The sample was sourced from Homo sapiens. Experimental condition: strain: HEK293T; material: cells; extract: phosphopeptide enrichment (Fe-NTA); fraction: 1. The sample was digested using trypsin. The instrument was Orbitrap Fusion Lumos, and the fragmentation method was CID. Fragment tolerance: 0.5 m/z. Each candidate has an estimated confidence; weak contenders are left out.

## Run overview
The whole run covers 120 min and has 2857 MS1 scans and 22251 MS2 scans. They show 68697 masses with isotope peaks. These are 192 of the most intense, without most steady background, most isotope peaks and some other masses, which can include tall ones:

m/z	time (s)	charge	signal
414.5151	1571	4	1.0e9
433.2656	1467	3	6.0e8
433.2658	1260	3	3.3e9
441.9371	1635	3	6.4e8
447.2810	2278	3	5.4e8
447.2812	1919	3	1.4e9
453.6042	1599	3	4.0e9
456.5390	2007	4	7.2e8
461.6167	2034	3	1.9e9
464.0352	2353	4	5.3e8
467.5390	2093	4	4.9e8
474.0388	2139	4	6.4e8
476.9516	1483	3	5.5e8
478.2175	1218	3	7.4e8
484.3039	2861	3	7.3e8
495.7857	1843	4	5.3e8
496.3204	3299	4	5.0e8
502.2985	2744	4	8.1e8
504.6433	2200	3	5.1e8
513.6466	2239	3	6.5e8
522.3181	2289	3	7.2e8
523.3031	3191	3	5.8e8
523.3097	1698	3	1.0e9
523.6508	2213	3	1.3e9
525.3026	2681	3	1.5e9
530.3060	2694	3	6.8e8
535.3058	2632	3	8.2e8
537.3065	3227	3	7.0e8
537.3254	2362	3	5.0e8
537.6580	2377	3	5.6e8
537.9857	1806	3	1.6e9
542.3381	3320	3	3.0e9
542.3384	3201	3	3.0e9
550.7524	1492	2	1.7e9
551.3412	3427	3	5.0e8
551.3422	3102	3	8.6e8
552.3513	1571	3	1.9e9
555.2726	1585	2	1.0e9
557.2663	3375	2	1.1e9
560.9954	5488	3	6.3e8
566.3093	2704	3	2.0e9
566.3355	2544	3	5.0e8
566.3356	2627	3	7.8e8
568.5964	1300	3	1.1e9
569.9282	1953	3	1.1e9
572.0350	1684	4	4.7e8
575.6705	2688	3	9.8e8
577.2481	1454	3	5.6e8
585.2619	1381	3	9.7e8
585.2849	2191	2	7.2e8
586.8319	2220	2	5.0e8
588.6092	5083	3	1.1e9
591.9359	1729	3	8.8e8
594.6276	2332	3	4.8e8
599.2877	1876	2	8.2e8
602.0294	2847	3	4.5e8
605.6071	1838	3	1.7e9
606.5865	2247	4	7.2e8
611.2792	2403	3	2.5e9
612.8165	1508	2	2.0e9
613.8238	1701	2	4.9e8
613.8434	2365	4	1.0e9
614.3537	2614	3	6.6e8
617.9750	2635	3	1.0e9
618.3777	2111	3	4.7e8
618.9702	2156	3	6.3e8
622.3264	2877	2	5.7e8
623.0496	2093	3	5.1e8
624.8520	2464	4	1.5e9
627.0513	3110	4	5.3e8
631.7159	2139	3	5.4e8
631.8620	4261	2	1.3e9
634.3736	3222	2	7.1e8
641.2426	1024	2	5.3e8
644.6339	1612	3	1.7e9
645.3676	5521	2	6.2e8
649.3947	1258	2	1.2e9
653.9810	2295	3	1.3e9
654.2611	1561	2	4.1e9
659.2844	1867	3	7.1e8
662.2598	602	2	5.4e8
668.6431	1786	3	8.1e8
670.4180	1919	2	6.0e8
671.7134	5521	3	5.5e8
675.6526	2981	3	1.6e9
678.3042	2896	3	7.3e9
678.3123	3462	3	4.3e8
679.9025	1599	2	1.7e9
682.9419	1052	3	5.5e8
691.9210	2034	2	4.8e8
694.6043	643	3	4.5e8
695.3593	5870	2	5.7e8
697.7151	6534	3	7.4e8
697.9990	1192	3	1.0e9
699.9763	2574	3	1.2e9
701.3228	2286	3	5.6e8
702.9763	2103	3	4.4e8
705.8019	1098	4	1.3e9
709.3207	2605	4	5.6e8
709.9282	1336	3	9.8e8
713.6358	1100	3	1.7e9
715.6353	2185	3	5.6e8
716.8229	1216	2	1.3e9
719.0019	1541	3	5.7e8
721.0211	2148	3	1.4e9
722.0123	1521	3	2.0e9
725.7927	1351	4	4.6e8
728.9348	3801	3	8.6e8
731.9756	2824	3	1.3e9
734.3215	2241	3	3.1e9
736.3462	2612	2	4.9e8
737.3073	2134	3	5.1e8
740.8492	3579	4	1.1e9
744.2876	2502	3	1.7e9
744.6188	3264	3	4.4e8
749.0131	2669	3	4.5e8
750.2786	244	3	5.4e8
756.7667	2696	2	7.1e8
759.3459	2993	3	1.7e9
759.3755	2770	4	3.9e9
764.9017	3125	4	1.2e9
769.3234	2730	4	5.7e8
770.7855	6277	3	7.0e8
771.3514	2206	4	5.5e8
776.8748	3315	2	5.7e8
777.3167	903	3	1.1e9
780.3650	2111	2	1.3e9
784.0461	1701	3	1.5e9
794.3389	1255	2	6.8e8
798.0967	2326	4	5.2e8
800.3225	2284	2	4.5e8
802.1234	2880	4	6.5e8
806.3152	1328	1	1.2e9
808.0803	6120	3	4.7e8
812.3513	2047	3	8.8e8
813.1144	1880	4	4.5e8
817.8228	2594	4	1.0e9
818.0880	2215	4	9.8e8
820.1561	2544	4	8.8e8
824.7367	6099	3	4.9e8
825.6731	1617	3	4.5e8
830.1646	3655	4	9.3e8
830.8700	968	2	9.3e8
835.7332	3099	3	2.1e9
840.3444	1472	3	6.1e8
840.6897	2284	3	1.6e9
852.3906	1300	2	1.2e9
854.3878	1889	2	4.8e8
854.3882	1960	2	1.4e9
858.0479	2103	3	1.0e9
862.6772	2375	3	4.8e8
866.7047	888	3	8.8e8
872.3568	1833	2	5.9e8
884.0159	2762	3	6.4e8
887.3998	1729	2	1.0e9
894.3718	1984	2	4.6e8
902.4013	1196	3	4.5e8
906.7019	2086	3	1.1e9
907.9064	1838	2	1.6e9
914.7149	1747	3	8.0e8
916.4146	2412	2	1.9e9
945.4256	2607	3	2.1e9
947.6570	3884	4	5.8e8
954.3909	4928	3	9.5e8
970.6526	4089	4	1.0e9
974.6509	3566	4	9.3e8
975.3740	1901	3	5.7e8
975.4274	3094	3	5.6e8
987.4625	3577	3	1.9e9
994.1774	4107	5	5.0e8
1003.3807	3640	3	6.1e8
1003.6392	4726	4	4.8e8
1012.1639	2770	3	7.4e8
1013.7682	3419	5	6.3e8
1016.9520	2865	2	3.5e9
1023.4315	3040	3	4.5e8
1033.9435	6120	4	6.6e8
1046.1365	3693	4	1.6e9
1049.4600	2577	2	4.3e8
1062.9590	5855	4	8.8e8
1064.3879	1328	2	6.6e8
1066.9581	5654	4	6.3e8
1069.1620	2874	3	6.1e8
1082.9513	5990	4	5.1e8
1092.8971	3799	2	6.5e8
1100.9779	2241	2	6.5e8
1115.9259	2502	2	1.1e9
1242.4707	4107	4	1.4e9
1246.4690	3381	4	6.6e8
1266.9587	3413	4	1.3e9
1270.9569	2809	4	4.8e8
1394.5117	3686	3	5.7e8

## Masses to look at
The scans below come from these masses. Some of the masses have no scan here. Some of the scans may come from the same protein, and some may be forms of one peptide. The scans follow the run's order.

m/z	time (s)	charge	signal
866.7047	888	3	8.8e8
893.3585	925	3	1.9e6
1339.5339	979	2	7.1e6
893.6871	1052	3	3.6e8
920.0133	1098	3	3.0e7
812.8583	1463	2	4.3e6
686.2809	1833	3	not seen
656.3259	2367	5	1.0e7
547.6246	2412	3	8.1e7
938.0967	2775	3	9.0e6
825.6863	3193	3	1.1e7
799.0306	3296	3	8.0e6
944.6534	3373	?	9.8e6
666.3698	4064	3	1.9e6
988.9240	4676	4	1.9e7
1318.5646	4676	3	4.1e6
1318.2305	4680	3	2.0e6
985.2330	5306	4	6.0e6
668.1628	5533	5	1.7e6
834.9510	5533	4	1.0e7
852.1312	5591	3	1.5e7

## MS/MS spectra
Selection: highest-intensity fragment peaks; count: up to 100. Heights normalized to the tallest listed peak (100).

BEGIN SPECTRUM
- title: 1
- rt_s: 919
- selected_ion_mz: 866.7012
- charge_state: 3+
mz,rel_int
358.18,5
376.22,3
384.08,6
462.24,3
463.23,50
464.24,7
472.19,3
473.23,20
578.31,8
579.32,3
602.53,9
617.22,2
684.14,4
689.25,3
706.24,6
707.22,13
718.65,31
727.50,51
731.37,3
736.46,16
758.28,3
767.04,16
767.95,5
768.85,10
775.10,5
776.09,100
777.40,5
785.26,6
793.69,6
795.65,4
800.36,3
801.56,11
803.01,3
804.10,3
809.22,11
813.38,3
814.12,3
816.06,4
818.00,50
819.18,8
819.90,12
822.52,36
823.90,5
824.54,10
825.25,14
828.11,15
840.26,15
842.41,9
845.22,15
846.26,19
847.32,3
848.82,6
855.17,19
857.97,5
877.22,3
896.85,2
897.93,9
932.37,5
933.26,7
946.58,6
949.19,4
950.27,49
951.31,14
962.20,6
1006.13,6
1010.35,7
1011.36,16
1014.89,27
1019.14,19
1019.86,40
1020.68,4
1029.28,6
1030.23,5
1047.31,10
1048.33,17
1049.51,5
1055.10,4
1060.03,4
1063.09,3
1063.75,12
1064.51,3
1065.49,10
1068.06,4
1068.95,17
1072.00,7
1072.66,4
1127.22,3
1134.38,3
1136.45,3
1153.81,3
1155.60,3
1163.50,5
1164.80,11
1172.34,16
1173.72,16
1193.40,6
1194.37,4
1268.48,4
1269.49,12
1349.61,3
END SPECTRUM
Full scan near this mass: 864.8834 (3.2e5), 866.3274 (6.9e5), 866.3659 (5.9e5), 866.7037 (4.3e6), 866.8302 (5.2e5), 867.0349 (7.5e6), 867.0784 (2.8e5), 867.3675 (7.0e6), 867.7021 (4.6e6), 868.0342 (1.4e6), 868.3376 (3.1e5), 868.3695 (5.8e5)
Peaks accounted for:
376.22	y1
463.23	y2
578.31	y3
707.22	y4
950.27	y6
1065.49	y7
736.46	y10++
793.69	y11++
877.22	y12++
1063.75	y16++
472.19	b2
845.22	b6
1127.22	b8
767.04	b11++
825.25	b12++
1011.36	b15++
689.25	y4-H2O
932.37	y6-H2O
1047.31	y7-H2O
1048.33	y7-NH3
1134.38	y8-H2O
727.50	y10-H2O++
1014.89	y16-H3PO4++
1072.00	y17-H3PO4++
1029.28	b8-H3PO4
718.65	b11-H3PO4++
776.09	b12-H3PO4++
1019.86	b16-H3PO4++
1063.09	b17-H3PO4++
828.11	b6-NH3 or y12-H3PO4++
464.24	y2 iso1
579.32	y3 iso1
951.31	y6 iso1
1030.23	b8-H3PO4 iso1
1049.51	y7-NH3 iso1
Assignment: (+229.16)-QNGSNDS(+79.97)DRYSDNEEDSK(+229.16)
Confidence: 50%
Also possible: (+229.16)-QNGSNDSDRYS(+79.97)DNEEDSK(+229.16) (prob. 45%)

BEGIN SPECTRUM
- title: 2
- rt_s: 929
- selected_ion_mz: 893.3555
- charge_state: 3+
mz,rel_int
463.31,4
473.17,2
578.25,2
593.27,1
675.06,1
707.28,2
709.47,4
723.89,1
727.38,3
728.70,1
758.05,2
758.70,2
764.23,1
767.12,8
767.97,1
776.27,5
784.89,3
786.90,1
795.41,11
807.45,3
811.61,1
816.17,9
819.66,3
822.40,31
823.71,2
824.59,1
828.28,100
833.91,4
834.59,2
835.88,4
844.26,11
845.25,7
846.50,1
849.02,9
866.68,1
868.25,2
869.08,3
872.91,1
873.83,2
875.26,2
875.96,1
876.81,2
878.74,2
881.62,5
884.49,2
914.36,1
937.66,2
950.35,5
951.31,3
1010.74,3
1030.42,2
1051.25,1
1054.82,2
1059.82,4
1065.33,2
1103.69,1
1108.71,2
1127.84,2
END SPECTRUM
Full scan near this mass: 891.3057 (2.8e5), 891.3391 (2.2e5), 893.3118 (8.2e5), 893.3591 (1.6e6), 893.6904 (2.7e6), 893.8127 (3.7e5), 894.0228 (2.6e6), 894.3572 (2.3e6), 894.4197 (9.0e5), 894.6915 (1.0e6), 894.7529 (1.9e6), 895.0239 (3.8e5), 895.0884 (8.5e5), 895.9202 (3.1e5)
Peaks accounted for:
463.31	y2
578.25	y3
950.35	y6
776.27	y10++
833.91	y11++
807.45	b11++
727.38	y10-H3PO4++
784.89	y11-H3PO4++
868.25	y12-H3PO4++
1054.82	y16-H3PO4++
828.28	b6-NH3
816.17	b12-H3PO4++
951.31	y6 iso1
Assignment: (+229.16)-QNGSNDS(+79.97)DRYS(+79.97)DNEEDSK(+229.16)
Confidence: 85%
Also possible: (+229.16)-QNGS(+79.97)NDSDRYS(+79.97)DNEEDSK(+229.16) (prob. 10%)

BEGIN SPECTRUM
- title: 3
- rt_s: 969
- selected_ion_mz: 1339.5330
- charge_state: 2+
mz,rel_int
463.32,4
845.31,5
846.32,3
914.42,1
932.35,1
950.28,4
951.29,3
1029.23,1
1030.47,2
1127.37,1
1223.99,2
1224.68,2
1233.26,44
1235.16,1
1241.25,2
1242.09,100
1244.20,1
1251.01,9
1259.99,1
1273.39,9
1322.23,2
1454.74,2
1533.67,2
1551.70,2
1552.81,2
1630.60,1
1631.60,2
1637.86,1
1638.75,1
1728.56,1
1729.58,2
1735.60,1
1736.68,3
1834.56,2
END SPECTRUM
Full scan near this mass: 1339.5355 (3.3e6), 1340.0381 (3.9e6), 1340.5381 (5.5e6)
Peaks accounted for:
463.32	y2
950.28	y6
845.31	b6
1127.37	b8
1728.56	b12
1735.60	y12-H3PO4
914.42	b7-H3PO4
1029.23	b8-H3PO4
1630.60	b12-H3PO4
846.32	b6 iso1
951.29	y6 iso1
Assignment: (+229.16)-QNGSNDS(+79.97)DRYS(+79.97)DNEEDSK(+229.16)
Confidence: 40%
Also possible: (+229.16)-QNGSNDSDRY(+79.97)S(+79.97)DNEEDSK(+229.16) (prob. 20%); (+229.16)-QNGSNDS(+79.97)DRY(+79.97)SDNEEDSK(+229.16) (prob. 20%); (+229.16)-QNGSNDS(+79.97)DRYSDNEEDS(+79.97)K(+229.16) (prob. 5%); something unlisted (prob. 15%)

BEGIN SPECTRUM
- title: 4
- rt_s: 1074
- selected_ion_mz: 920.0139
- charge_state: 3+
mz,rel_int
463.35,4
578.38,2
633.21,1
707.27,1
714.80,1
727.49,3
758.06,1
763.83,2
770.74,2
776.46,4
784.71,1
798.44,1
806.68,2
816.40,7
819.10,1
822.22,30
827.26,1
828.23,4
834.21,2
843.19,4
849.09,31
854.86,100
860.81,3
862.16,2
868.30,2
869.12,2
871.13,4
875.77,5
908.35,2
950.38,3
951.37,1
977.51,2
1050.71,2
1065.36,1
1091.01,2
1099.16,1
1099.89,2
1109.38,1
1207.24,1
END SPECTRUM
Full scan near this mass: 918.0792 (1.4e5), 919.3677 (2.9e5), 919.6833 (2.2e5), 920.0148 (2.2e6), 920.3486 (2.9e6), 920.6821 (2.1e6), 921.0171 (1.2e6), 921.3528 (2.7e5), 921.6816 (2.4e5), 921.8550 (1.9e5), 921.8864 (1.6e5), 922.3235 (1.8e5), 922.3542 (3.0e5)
Compared with scan 2, this peptide measures about 79.98 Da heavier. Shared peaks include that scan's y2, y6 and y10++.
Peaks accounted for:
463.35	y2
950.38	y6
776.46	y10++
1091.01	b15++
727.49	y10-H3PO4++
868.30	y12-H3PO4++
951.37	y6 iso1
Assignment: (+229.16)-QNGS(+79.97)NDS(+79.97)DRYS(+79.97)DNEEDSK(+229.16)
Confidence: 80%
Also possible: something unlisted (prob. 20%)

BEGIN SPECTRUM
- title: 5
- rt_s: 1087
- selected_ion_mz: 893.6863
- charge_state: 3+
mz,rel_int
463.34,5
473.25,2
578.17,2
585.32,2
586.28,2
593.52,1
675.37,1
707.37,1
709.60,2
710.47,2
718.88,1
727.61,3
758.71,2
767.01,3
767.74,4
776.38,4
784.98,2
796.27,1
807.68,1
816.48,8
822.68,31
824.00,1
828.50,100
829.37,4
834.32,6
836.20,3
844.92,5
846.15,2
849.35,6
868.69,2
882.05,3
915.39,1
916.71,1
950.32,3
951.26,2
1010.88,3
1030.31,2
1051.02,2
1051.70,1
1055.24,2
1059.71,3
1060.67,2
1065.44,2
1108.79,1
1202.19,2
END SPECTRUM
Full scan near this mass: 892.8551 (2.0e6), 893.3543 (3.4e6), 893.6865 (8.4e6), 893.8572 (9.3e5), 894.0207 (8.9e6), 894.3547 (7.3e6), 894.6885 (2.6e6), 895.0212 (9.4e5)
Relative to scan 2, this peptide measures about 0.99 Da heavier. Shared peaks include scan 2's y2, y6 and y10++.
Peaks accounted for:
463.34	y2
836.20	y5
950.32	y6
776.38	y10++
784.98	y11-H3PO4++
758.71	b11-H3PO4++
816.48	b12-H3PO4++
1059.71	b16-H3PO4++
951.26	y6 iso1
Assignment: (+229.16)-QN(+0.98)GSNDS(+79.97)DRYS(+79.97)DNEEDSK(+229.16)
Confidence: 70%
Also possible: something unlisted (prob. 30%)

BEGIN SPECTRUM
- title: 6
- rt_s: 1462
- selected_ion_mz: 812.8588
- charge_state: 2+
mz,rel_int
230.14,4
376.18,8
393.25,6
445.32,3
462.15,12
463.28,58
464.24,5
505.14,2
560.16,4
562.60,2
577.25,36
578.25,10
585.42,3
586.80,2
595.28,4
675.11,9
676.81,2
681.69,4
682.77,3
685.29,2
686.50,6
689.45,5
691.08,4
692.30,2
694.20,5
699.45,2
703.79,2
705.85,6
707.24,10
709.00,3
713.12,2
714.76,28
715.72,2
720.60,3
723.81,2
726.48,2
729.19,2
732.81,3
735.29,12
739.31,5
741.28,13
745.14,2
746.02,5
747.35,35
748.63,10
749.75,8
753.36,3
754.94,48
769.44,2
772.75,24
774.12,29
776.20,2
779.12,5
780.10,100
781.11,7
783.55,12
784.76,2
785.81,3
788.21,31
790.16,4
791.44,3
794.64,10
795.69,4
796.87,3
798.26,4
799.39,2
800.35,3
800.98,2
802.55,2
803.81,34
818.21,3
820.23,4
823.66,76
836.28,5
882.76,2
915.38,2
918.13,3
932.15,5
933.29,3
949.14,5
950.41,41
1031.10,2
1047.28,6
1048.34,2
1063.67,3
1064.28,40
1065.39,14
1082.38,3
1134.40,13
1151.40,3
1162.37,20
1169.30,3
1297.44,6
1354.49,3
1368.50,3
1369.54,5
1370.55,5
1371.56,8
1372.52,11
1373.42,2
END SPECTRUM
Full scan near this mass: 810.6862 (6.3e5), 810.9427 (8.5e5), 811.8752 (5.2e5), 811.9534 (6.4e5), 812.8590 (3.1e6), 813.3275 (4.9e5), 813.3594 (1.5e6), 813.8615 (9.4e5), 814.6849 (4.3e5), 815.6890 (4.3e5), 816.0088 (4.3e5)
Compared with scan 2, the neutral mass is about 1053.34 Da lighter. Shared peaks include scan 2's y2, y3 and y6.
Peaks accounted for:
376.18	y1
463.28	y2
578.25	y3
707.24	y4
836.28	y5
950.41	y6
1065.39	y7
393.25	b1
560.16	b2
675.11	b3
1047.28	b6
1162.37	b7
445.32	y2-H2O
462.15	b2-H3PO4
577.25	b3-H3PO4
820.23	b5-H3PO4
1064.28	b7-H3PO4
1151.40	b8-H3PO4
1134.40	y8-H3PO4 or a7
803.81	p-H2O++
464.24	y2 iso1
Assignment: (+229.16)-YS(+79.97)DNEEDSK(+229.16)
Confidence: 99%
Also possible: n/a

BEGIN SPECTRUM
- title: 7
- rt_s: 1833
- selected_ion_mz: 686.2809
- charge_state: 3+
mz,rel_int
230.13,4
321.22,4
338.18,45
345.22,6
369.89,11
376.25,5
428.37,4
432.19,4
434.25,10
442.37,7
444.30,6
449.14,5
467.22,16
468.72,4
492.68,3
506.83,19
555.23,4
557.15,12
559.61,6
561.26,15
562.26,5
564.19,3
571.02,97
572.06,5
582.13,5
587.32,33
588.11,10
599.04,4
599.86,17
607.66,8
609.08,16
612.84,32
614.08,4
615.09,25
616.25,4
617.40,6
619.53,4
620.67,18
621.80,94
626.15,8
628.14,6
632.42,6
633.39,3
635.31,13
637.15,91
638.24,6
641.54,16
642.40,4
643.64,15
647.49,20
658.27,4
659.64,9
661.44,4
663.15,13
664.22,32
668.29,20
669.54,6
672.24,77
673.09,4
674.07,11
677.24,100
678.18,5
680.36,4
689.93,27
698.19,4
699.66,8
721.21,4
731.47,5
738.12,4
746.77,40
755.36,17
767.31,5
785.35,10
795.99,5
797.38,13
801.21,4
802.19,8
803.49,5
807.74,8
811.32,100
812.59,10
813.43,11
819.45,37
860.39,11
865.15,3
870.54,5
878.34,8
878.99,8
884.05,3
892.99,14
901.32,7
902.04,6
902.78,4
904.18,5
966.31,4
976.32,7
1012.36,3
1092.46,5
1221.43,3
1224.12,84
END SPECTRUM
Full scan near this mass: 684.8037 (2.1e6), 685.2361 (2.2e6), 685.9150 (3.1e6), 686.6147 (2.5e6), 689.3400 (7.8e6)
Peaks accounted for:
338.18	y2
467.22	y3
582.13	y4
369.89	y5++
434.25	y6++
813.43	y12++
345.22	b1
432.19	b2
561.26	b3
819.45	b5
966.31	b6
795.99	b11++
860.39	b12++
564.19	y4-H2O
468.72	y7-H3PO4++
571.02	y9-H3PO4++
635.31	y10-H3PO4++
807.74	y13-H3PO4++
672.24	b4-H2O
1092.46	b8-H3PO4
746.77	b11-H3PO4++
811.32	b12-H3PO4++
892.99	b13-H3PO4++
562.26	b3 iso1
673.09	b4-H2O iso1
Assignment: (+229.16)-DSEEEFGS(+79.97)ERDEYR
Confidence: 99%
Also possible: n/a

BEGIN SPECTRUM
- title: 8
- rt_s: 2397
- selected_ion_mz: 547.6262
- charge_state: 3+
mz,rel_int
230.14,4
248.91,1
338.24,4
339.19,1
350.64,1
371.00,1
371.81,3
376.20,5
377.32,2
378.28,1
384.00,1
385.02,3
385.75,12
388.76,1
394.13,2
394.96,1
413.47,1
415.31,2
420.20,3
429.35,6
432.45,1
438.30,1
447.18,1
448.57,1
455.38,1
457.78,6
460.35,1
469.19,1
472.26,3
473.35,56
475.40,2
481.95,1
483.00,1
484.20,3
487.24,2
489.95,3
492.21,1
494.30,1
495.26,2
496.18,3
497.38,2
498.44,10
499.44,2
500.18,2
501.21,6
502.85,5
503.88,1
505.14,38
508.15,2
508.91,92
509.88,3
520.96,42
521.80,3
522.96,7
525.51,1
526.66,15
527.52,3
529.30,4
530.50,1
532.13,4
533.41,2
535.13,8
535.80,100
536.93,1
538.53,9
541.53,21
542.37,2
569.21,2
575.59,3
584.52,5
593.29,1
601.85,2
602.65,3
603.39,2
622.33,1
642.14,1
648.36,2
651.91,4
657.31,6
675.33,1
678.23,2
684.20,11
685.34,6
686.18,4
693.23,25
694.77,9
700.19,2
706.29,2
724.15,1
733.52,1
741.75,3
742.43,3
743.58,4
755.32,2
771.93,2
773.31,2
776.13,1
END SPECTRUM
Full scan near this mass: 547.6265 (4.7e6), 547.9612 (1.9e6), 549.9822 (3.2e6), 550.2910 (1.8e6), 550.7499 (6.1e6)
Peaks accounted for: -
Assignment: unidentified

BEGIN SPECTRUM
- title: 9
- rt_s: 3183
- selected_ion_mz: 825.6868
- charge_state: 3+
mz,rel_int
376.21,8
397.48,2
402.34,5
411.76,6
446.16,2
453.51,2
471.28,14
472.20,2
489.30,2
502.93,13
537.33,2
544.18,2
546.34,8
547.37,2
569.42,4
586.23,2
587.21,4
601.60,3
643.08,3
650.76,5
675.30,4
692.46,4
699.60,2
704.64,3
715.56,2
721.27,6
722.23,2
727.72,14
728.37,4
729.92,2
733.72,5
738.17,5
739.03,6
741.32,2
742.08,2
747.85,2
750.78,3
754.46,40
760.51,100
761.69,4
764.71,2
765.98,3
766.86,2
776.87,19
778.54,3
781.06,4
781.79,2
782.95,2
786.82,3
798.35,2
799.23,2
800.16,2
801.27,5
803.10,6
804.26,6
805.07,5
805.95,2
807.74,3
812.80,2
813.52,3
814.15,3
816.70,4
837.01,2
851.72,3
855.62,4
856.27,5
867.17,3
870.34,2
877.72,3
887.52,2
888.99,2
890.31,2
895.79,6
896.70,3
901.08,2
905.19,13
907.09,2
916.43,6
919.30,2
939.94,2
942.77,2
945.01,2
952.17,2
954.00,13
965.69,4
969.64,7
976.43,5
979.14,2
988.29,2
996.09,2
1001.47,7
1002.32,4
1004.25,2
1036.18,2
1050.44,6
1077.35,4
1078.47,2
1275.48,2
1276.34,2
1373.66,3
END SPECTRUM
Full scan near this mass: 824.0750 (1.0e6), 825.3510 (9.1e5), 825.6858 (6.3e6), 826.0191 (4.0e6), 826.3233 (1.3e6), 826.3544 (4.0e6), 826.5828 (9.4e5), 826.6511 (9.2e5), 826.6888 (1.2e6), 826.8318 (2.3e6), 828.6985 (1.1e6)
Peaks accounted for:
376.21	y1
489.30	y2
546.34	y3
675.30	y4
976.43	y7
1077.35	y8
1373.66	y10
954.00	y14++
1050.44	b16++
446.16	b6-H3PO4++
502.93	b7-H3PO4++
650.76	b9-H3PO4++
851.72	b13-H3PO4++
916.43	b14-H3PO4++
1001.47	b16-H3PO4++
471.28	b3-H3PO4 or y2-H2O
905.19	y13++ or y14-H3PO4++
547.37	y3 iso1
1078.47	y8 iso1
Assignment: (+229.16)-GDS(+79.97)PRS(+79.97)IS(+79.97)ETGDEEGLK(+229.16)
Confidence: 99%
Also possible: n/a

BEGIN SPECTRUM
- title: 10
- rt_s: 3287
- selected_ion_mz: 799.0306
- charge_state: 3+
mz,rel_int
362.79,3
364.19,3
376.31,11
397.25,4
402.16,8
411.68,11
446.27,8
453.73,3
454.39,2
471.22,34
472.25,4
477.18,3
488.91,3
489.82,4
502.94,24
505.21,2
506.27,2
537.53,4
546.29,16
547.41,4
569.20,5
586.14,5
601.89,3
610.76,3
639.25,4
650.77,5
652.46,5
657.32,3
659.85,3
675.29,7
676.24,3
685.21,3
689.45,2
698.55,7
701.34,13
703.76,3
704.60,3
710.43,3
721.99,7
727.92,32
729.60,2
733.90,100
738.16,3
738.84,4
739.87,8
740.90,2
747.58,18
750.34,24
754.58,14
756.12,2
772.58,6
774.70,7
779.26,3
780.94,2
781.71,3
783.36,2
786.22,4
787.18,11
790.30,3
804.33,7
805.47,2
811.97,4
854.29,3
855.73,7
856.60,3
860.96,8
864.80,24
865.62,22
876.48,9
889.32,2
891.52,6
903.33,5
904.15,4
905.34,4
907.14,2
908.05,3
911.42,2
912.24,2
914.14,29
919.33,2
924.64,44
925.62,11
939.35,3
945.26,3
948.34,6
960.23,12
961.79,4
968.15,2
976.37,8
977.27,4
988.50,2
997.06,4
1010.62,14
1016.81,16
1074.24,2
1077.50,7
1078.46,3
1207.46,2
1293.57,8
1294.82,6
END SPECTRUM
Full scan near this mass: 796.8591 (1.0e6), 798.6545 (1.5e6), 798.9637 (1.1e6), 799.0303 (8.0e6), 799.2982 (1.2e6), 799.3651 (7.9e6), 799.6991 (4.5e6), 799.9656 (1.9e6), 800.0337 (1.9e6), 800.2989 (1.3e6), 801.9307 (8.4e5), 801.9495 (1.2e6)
Relative to scan 9, the neutral mass is about 79.97 Da lighter. The peaks in common include that scan's y1, y3, y4, y7 and y8. Moved by the same mass, divided by the ion's charge: scan 9's b16++ to 1010.62, y10 to 1293.57, y14++ to 914.14.
Peaks accounted for:
376.31	y1
546.29	y3
675.29	y4
976.37	y7
1077.50	y8
1293.57	y10
914.14	y14++
402.16	b2
569.20	b3
411.68	b5++
860.96	b13++
1010.62	b16++
502.94	b7-H3PO4++
610.76	b9-H3PO4++
701.34	b10-H2O++
747.58	b12-H3PO4++
811.97	b13-H3PO4++
876.48	b14-H3PO4++
471.22	b3-H3PO4 or y2-H2O
787.18	y12++ or b12-H2O++
547.41	y3 iso1
676.24	y4 iso1
977.27	y7 iso1
1078.46	y8 iso1
Assignment: (+229.16)-GDS(+79.97)PRS(+79.97)ISETGDEEGLK(+229.16)
Confidence: 95%
Also possible: n/a

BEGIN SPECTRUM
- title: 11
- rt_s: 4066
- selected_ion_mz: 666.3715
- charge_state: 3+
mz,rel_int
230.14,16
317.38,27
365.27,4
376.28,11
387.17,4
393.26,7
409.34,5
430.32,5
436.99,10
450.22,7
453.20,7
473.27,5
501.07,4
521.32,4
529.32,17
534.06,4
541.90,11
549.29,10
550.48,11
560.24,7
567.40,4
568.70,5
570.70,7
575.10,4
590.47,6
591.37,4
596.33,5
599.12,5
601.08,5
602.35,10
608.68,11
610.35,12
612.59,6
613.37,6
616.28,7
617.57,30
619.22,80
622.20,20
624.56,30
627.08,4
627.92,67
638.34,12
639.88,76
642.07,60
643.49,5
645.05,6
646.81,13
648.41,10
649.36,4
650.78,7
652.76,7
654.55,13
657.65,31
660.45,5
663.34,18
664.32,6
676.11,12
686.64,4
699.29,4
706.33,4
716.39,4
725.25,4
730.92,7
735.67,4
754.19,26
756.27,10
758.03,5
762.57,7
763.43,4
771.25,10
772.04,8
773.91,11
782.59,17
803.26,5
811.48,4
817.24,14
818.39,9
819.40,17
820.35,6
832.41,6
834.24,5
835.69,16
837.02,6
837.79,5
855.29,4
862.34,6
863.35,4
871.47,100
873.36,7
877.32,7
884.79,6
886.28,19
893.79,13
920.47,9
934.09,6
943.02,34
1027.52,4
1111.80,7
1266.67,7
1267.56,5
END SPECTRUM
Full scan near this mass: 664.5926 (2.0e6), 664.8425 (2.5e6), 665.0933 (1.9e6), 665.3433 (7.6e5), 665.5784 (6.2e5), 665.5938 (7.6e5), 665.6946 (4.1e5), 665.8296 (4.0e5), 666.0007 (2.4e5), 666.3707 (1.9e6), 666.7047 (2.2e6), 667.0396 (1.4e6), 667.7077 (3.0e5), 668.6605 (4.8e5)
Peaks accounted for:
376.28	y1
317.38	y3++
871.47	y5
619.22	y9++
393.26	b1
450.22	b2
549.29	b3
663.34	b4
817.24	b6
1027.52	b8
811.48	b13++
436.99	y6-H3PO4++
541.90	y8-H3PO4++
610.35	y9-H2O++
676.11	y11-H3PO4++
754.19	y13-H3PO4++
1266.67	b11-H3PO4
762.57	b13-H3PO4++
365.27	a1
521.32	a3
664.32	b4 iso1
818.39	b6 iso1
1267.56	b11-H3PO4 iso1
Assignment: (+229.16)-YGVNPGPIVGT(+79.97)TRK(+229.16)
Confidence: 70%
Also possible: (+229.16)-YGVNPGPIVGTT(+79.97)RK(+229.16) (prob. 30%)

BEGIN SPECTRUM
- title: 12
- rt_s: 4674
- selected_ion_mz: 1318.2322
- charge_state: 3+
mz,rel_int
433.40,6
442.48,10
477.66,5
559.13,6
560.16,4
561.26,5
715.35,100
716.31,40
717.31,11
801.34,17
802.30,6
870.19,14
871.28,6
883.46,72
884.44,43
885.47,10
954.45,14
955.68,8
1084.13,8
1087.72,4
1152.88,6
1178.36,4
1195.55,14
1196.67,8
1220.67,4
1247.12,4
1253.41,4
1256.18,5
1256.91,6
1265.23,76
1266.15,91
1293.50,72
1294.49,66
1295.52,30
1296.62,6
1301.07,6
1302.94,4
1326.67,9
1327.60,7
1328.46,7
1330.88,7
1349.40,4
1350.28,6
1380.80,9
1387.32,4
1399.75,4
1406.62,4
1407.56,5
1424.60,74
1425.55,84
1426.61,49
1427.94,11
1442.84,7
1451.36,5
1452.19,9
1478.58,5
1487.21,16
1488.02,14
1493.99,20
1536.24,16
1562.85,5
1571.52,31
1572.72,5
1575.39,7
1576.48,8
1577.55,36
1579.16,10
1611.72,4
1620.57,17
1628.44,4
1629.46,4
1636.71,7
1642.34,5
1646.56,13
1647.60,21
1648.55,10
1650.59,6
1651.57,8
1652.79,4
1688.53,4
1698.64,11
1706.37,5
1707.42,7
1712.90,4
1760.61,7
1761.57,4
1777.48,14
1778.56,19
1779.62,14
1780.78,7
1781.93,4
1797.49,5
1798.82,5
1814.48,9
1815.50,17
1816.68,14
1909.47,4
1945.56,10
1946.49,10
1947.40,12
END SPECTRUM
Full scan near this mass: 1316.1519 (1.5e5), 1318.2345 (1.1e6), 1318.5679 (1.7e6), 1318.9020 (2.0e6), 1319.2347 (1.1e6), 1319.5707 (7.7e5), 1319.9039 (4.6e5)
Peaks accounted for:
561.26	y4
715.35	y6
883.46	y8
442.48	y8++
954.45	y9
1326.67	y13
559.13	b3
801.34	b5
1293.50	b9
1424.60	b10
1650.59	b12
1760.61	b31++
1406.62	b10-H2O
1647.60	b29-H3PO4++
1195.55	b9-H3PO4 or y11-NH3
1265.23	y23++ or b20-H3PO4++
716.31	y6 iso1
802.30	b5 iso1
884.44	y8 iso1
1294.49	b9 iso1
1327.60	y13 iso1
Assignment: (+229.16)-EAELES(+79.97)PEVMPEEEDEDDEDGGEEAPAPGGAGK(+229.16)
Confidence: 90%
Also possible: n/a

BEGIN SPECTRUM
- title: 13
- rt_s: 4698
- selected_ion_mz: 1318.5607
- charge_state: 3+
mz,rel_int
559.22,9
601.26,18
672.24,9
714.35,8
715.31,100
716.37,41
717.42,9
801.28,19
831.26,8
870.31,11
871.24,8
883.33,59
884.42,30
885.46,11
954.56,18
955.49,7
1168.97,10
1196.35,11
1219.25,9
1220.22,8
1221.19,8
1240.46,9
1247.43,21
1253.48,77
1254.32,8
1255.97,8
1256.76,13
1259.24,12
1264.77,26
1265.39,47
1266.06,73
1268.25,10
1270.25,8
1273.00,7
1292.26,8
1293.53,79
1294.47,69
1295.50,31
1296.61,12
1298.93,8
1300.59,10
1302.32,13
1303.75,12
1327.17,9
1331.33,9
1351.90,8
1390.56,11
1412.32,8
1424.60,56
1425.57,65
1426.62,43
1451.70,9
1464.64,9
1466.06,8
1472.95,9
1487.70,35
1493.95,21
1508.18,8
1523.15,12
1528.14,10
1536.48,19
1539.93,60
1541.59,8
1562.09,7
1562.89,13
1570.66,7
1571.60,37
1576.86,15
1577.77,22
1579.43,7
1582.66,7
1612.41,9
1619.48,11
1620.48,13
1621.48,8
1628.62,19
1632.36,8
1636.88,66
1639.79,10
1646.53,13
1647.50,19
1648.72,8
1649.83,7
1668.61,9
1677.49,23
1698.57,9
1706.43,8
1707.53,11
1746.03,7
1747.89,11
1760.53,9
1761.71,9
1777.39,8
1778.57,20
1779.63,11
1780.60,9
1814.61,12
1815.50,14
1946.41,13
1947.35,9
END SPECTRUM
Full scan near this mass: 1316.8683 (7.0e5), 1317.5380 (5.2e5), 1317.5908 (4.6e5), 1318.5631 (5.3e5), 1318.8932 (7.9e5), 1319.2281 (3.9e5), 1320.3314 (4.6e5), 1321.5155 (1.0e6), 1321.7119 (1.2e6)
Peaks accounted for:
715.31	y6
883.33	y8
954.56	y9
1570.66	y15
1576.86	y28++
559.22	b3
672.24	b4
801.28	b5
1293.53	b9
1424.60	b10
1760.53	b31++
601.26	y5-NH3
1255.97	y23-H2O++
870.31	b6-H3PO4
1247.43	b19-H2O++
1647.50	b29-H3PO4++
1264.77	y23++ or b20-H3PO4++
1619.48	b27++ or b28-H3PO4++
1668.61	y16-NH3 or b28++
716.37	y6 iso1
871.24	b6-H3PO4 iso1
884.42	y8 iso1
955.49	y9 iso1
1294.47	b9 iso1
Assignment: (+229.16)-EAELES(+79.97)PEVMPEEEDEDDEDGGEEAPAPGGAGK(+229.16) with an M+1 precursor
Confidence: 90%
Also possible: n/a

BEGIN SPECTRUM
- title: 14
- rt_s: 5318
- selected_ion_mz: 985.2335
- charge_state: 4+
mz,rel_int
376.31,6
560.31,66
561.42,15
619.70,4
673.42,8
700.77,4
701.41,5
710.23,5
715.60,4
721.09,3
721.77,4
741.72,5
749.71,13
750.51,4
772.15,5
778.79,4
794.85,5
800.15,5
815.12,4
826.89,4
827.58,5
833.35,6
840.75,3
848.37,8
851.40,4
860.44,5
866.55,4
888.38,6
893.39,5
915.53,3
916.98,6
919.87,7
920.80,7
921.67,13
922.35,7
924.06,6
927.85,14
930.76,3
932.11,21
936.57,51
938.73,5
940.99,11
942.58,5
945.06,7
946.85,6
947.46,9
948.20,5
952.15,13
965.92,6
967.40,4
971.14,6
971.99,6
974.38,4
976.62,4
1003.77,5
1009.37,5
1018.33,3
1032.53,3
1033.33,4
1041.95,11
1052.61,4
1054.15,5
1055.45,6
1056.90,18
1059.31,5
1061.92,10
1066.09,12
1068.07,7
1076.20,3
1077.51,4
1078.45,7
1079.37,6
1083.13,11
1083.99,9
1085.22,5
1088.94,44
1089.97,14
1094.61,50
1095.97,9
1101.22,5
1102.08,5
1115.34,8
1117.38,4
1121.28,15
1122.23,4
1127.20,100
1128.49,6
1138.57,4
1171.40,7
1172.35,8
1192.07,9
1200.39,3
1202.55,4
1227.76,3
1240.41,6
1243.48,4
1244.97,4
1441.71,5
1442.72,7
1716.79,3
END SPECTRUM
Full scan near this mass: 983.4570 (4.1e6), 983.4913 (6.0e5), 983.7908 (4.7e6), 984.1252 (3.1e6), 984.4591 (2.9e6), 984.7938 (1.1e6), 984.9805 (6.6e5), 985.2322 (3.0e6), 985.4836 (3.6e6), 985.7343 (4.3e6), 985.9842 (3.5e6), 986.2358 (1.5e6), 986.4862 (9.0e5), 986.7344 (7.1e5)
Peaks accounted for:
376.31	y1
560.31	y3
673.42	y4
1441.71	y12
921.67	y23+++
851.40	b6
1041.95	b26+++
1127.20	b29+++
1200.39	b20-H3PO4++
927.85	b24-H3PO4+++
1056.90	b28-H3PO4+++
1094.61	b29-H3PO4+++
561.42	y3 iso1
Assignment: (+229.16)-GLLSNHTGS(+79.97)PRS(+79.97)PSTTYLHTPTPSEDAAIPSK(+229.16)
Confidence: 30%
Also possible: (+229.16)-GLLSNHTGS(+79.97)PRSPSTTYLHT(+79.97)PTPSEDAAIPSK(+229.16) (prob. 20%); (+229.16)-GLLSNHTGSPRS(+79.97)PSTTYLHT(+79.97)PTPSEDAAIPSK(+229.16) (prob. 10%); (+229.16)-GLLS(+79.97)NHTGSPRS(+79.97)PSTTYLHTPTPSEDAAIPSK(+229.16) (prob. 5%); something unlisted (prob. 35%)

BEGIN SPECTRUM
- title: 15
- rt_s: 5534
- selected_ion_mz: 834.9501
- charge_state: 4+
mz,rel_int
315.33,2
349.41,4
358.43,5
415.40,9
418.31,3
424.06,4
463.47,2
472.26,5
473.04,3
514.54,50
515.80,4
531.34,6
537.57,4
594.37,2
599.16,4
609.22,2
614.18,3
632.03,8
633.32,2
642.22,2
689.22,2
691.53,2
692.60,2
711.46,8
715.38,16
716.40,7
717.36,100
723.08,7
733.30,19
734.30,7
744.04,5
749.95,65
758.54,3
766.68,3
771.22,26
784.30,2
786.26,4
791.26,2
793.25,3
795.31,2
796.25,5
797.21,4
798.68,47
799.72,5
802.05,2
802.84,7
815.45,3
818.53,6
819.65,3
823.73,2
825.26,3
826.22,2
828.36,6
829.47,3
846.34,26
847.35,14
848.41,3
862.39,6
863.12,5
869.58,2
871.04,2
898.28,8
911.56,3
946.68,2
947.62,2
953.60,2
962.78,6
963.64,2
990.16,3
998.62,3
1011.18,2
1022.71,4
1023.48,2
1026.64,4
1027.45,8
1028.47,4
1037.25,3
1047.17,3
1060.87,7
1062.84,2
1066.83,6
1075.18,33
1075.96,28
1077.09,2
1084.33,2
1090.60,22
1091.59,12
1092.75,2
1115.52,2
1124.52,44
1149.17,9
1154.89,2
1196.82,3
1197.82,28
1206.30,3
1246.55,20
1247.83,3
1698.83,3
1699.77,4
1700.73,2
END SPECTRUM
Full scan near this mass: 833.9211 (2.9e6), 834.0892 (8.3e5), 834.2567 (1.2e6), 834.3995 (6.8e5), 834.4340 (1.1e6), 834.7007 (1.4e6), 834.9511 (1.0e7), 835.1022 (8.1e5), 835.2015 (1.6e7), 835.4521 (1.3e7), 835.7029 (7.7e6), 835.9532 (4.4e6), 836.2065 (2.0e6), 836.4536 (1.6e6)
Peaks accounted for:
415.40	y5++
771.22	y10++
911.56	y12++
1047.17	y15++
717.36	y16+++
1124.52	y17++
1197.82	y18++
1246.55	y19++
418.31	b2
531.34	b3
733.30	b5
846.34	b6
1090.60	b8
815.45	b14++
862.39	y12-H3PO4++
1026.64	y16-H3PO4++
711.46	y16-H2O+++
715.38	b5-H2O
828.36	b6-H2O
1698.83	b15-H3PO4
632.03	b4 or y13+++
798.68	y18+++ or y19-H3PO4+++
1075.18	y17-H3PO4++ or y16++
716.40	b5-H2O iso1
734.30	b5 iso1
847.35	b6 iso1
1091.59	b8 iso1
1699.77	b15-H3PO4 iso1
Assignment: (+229.16)-STLTTLPFPGAEANS(+79.97)PGK(+229.16)AEAEK(+229.16)PR
Confidence: 99%
Also possible: n/a

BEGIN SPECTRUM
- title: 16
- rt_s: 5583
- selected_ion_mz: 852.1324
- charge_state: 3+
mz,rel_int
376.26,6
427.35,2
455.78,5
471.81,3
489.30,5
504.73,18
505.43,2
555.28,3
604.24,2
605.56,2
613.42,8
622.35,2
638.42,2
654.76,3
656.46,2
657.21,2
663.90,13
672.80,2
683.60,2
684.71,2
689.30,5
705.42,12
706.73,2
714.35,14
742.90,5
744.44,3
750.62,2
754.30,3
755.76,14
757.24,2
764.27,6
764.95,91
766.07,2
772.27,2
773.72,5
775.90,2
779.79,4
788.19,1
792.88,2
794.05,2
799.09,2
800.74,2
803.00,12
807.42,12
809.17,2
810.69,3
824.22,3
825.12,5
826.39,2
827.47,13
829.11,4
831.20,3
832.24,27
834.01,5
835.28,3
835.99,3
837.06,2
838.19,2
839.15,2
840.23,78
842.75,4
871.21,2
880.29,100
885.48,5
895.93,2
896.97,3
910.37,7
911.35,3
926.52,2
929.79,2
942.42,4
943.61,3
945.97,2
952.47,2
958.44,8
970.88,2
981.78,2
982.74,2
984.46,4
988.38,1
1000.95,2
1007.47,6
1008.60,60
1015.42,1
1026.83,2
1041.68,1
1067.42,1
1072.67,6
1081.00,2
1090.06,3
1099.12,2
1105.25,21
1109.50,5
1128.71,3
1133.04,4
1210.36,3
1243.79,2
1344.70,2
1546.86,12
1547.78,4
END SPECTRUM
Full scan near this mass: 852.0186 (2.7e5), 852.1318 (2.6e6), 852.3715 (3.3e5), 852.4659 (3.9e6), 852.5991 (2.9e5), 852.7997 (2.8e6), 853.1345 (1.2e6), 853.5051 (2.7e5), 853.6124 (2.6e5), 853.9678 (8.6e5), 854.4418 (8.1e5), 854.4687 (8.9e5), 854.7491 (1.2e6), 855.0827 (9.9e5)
Peaks accounted for:
376.26	y1
489.30	y2
744.44	y5
1008.60	y7
504.73	y7++
1109.50	y8
505.43	b3
689.30	b5
885.48	b7
1546.86	b14
1090.06	b20++
455.78	y7-H3PO4++
663.90	b12-H2O++
714.35	b13-H2O++
764.95	b14-H2O++
1547.78	b14 iso1
Assignment: (+229.16)-TSSLAPVVGTTTTTPS(+79.97)PSAIK(+229.16)
Confidence: 80%
Also possible: (+229.16)-TSSLAPVVGTTTTTPSPS(+79.97)AIK(+229.16) (prob. 15%)

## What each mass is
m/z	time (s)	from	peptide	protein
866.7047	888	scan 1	(+229.16)-QNGSNDS(+79.97)DRYSDNEEDSK(+229.16) (site uncertain)	TMPO
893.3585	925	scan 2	(+229.16)-QNGSNDS(+79.97)DRYS(+79.97)DNEEDSK(+229.16) (site uncertain)	TMPO
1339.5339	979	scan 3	(+229.16)-QNGSNDS(+79.97)DRYS(+79.97)DNEEDSK(+229.16) (site uncertain)	TMPO
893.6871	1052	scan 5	(+229.16)-QN(+0.98)GSNDS(+79.97)DRYS(+79.97)DNEEDSK(+229.16) (uncertain)	TMPO, if the peptide is right
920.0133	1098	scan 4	(+229.16)-QNGS(+79.97)NDS(+79.97)DRYS(+79.97)DNEEDSK(+229.16) (uncertain)	TMPO, if the peptide is right
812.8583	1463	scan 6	(+229.16)-YS(+79.97)DNEEDSK(+229.16)	TMPO
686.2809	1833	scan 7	(+229.16)-DSEEEFGS(+79.97)ERDEYR	CHD3
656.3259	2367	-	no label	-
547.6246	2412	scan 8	no label	-
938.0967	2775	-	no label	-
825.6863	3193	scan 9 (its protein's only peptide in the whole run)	(+229.16)-GDS(+79.97)PRS(+79.97)IS(+79.97)ETGDEEGLK(+229.16)	BRPF3 (rests on one peptide)
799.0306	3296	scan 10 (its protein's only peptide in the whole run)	(+229.16)-GDS(+79.97)PRS(+79.97)ISETGDEEGLK(+229.16)	BRPF3 (rests on one peptide)
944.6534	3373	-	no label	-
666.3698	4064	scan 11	(+229.16)-YGVNPGPIVGT(+79.97)TRK(+229.16) (site uncertain)	TMPO
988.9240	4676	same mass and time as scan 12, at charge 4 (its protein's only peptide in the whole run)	(+229.16)-EAELES(+79.97)PEVMPEEEDEDDEDGGEEAPAPGGAGK(+229.16)	SUGP2 (rests on one peptide)
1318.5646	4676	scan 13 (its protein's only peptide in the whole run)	(+229.16)-EAELES(+79.97)PEVMPEEEDEDDEDGGEEAPAPGGAGK(+229.16) with an M+1 precursor	SUGP2 (rests on one peptide)
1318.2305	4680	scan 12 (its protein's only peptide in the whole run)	(+229.16)-EAELES(+79.97)PEVMPEEEDEDDEDGGEEAPAPGGAGK(+229.16)	SUGP2 (rests on one peptide)
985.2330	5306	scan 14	(+229.16)-GLLSNHTGS(+79.97)PRS(+79.97)PSTTYLHTPTPSEDAAIPSK(+229.16) (only a guess)	CHAF1A, if the peptide is right
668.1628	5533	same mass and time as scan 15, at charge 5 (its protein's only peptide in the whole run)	(+229.16)-STLTTLPFPGAEANS(+79.97)PGK(+229.16)AEAEK(+229.16)PR	MACIR (rests on one peptide)
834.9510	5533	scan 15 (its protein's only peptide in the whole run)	(+229.16)-STLTTLPFPGAEANS(+79.97)PGK(+229.16)AEAEK(+229.16)PR	MACIR (rests on one peptide)
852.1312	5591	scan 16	(+229.16)-TSSLAPVVGTTTTTPS(+79.97)PSAIK(+229.16) (site uncertain)	PRCC

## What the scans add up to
- Scans 1, 2, 3, 6 and 11: 3 peptides of Lamina-associated polypeptide 2, isoforms beta/gamma (TMPO, P42167). These scans cover residues 127-140 and 174-191 of its 454 residues. Scans 4 and 5 may belong here too.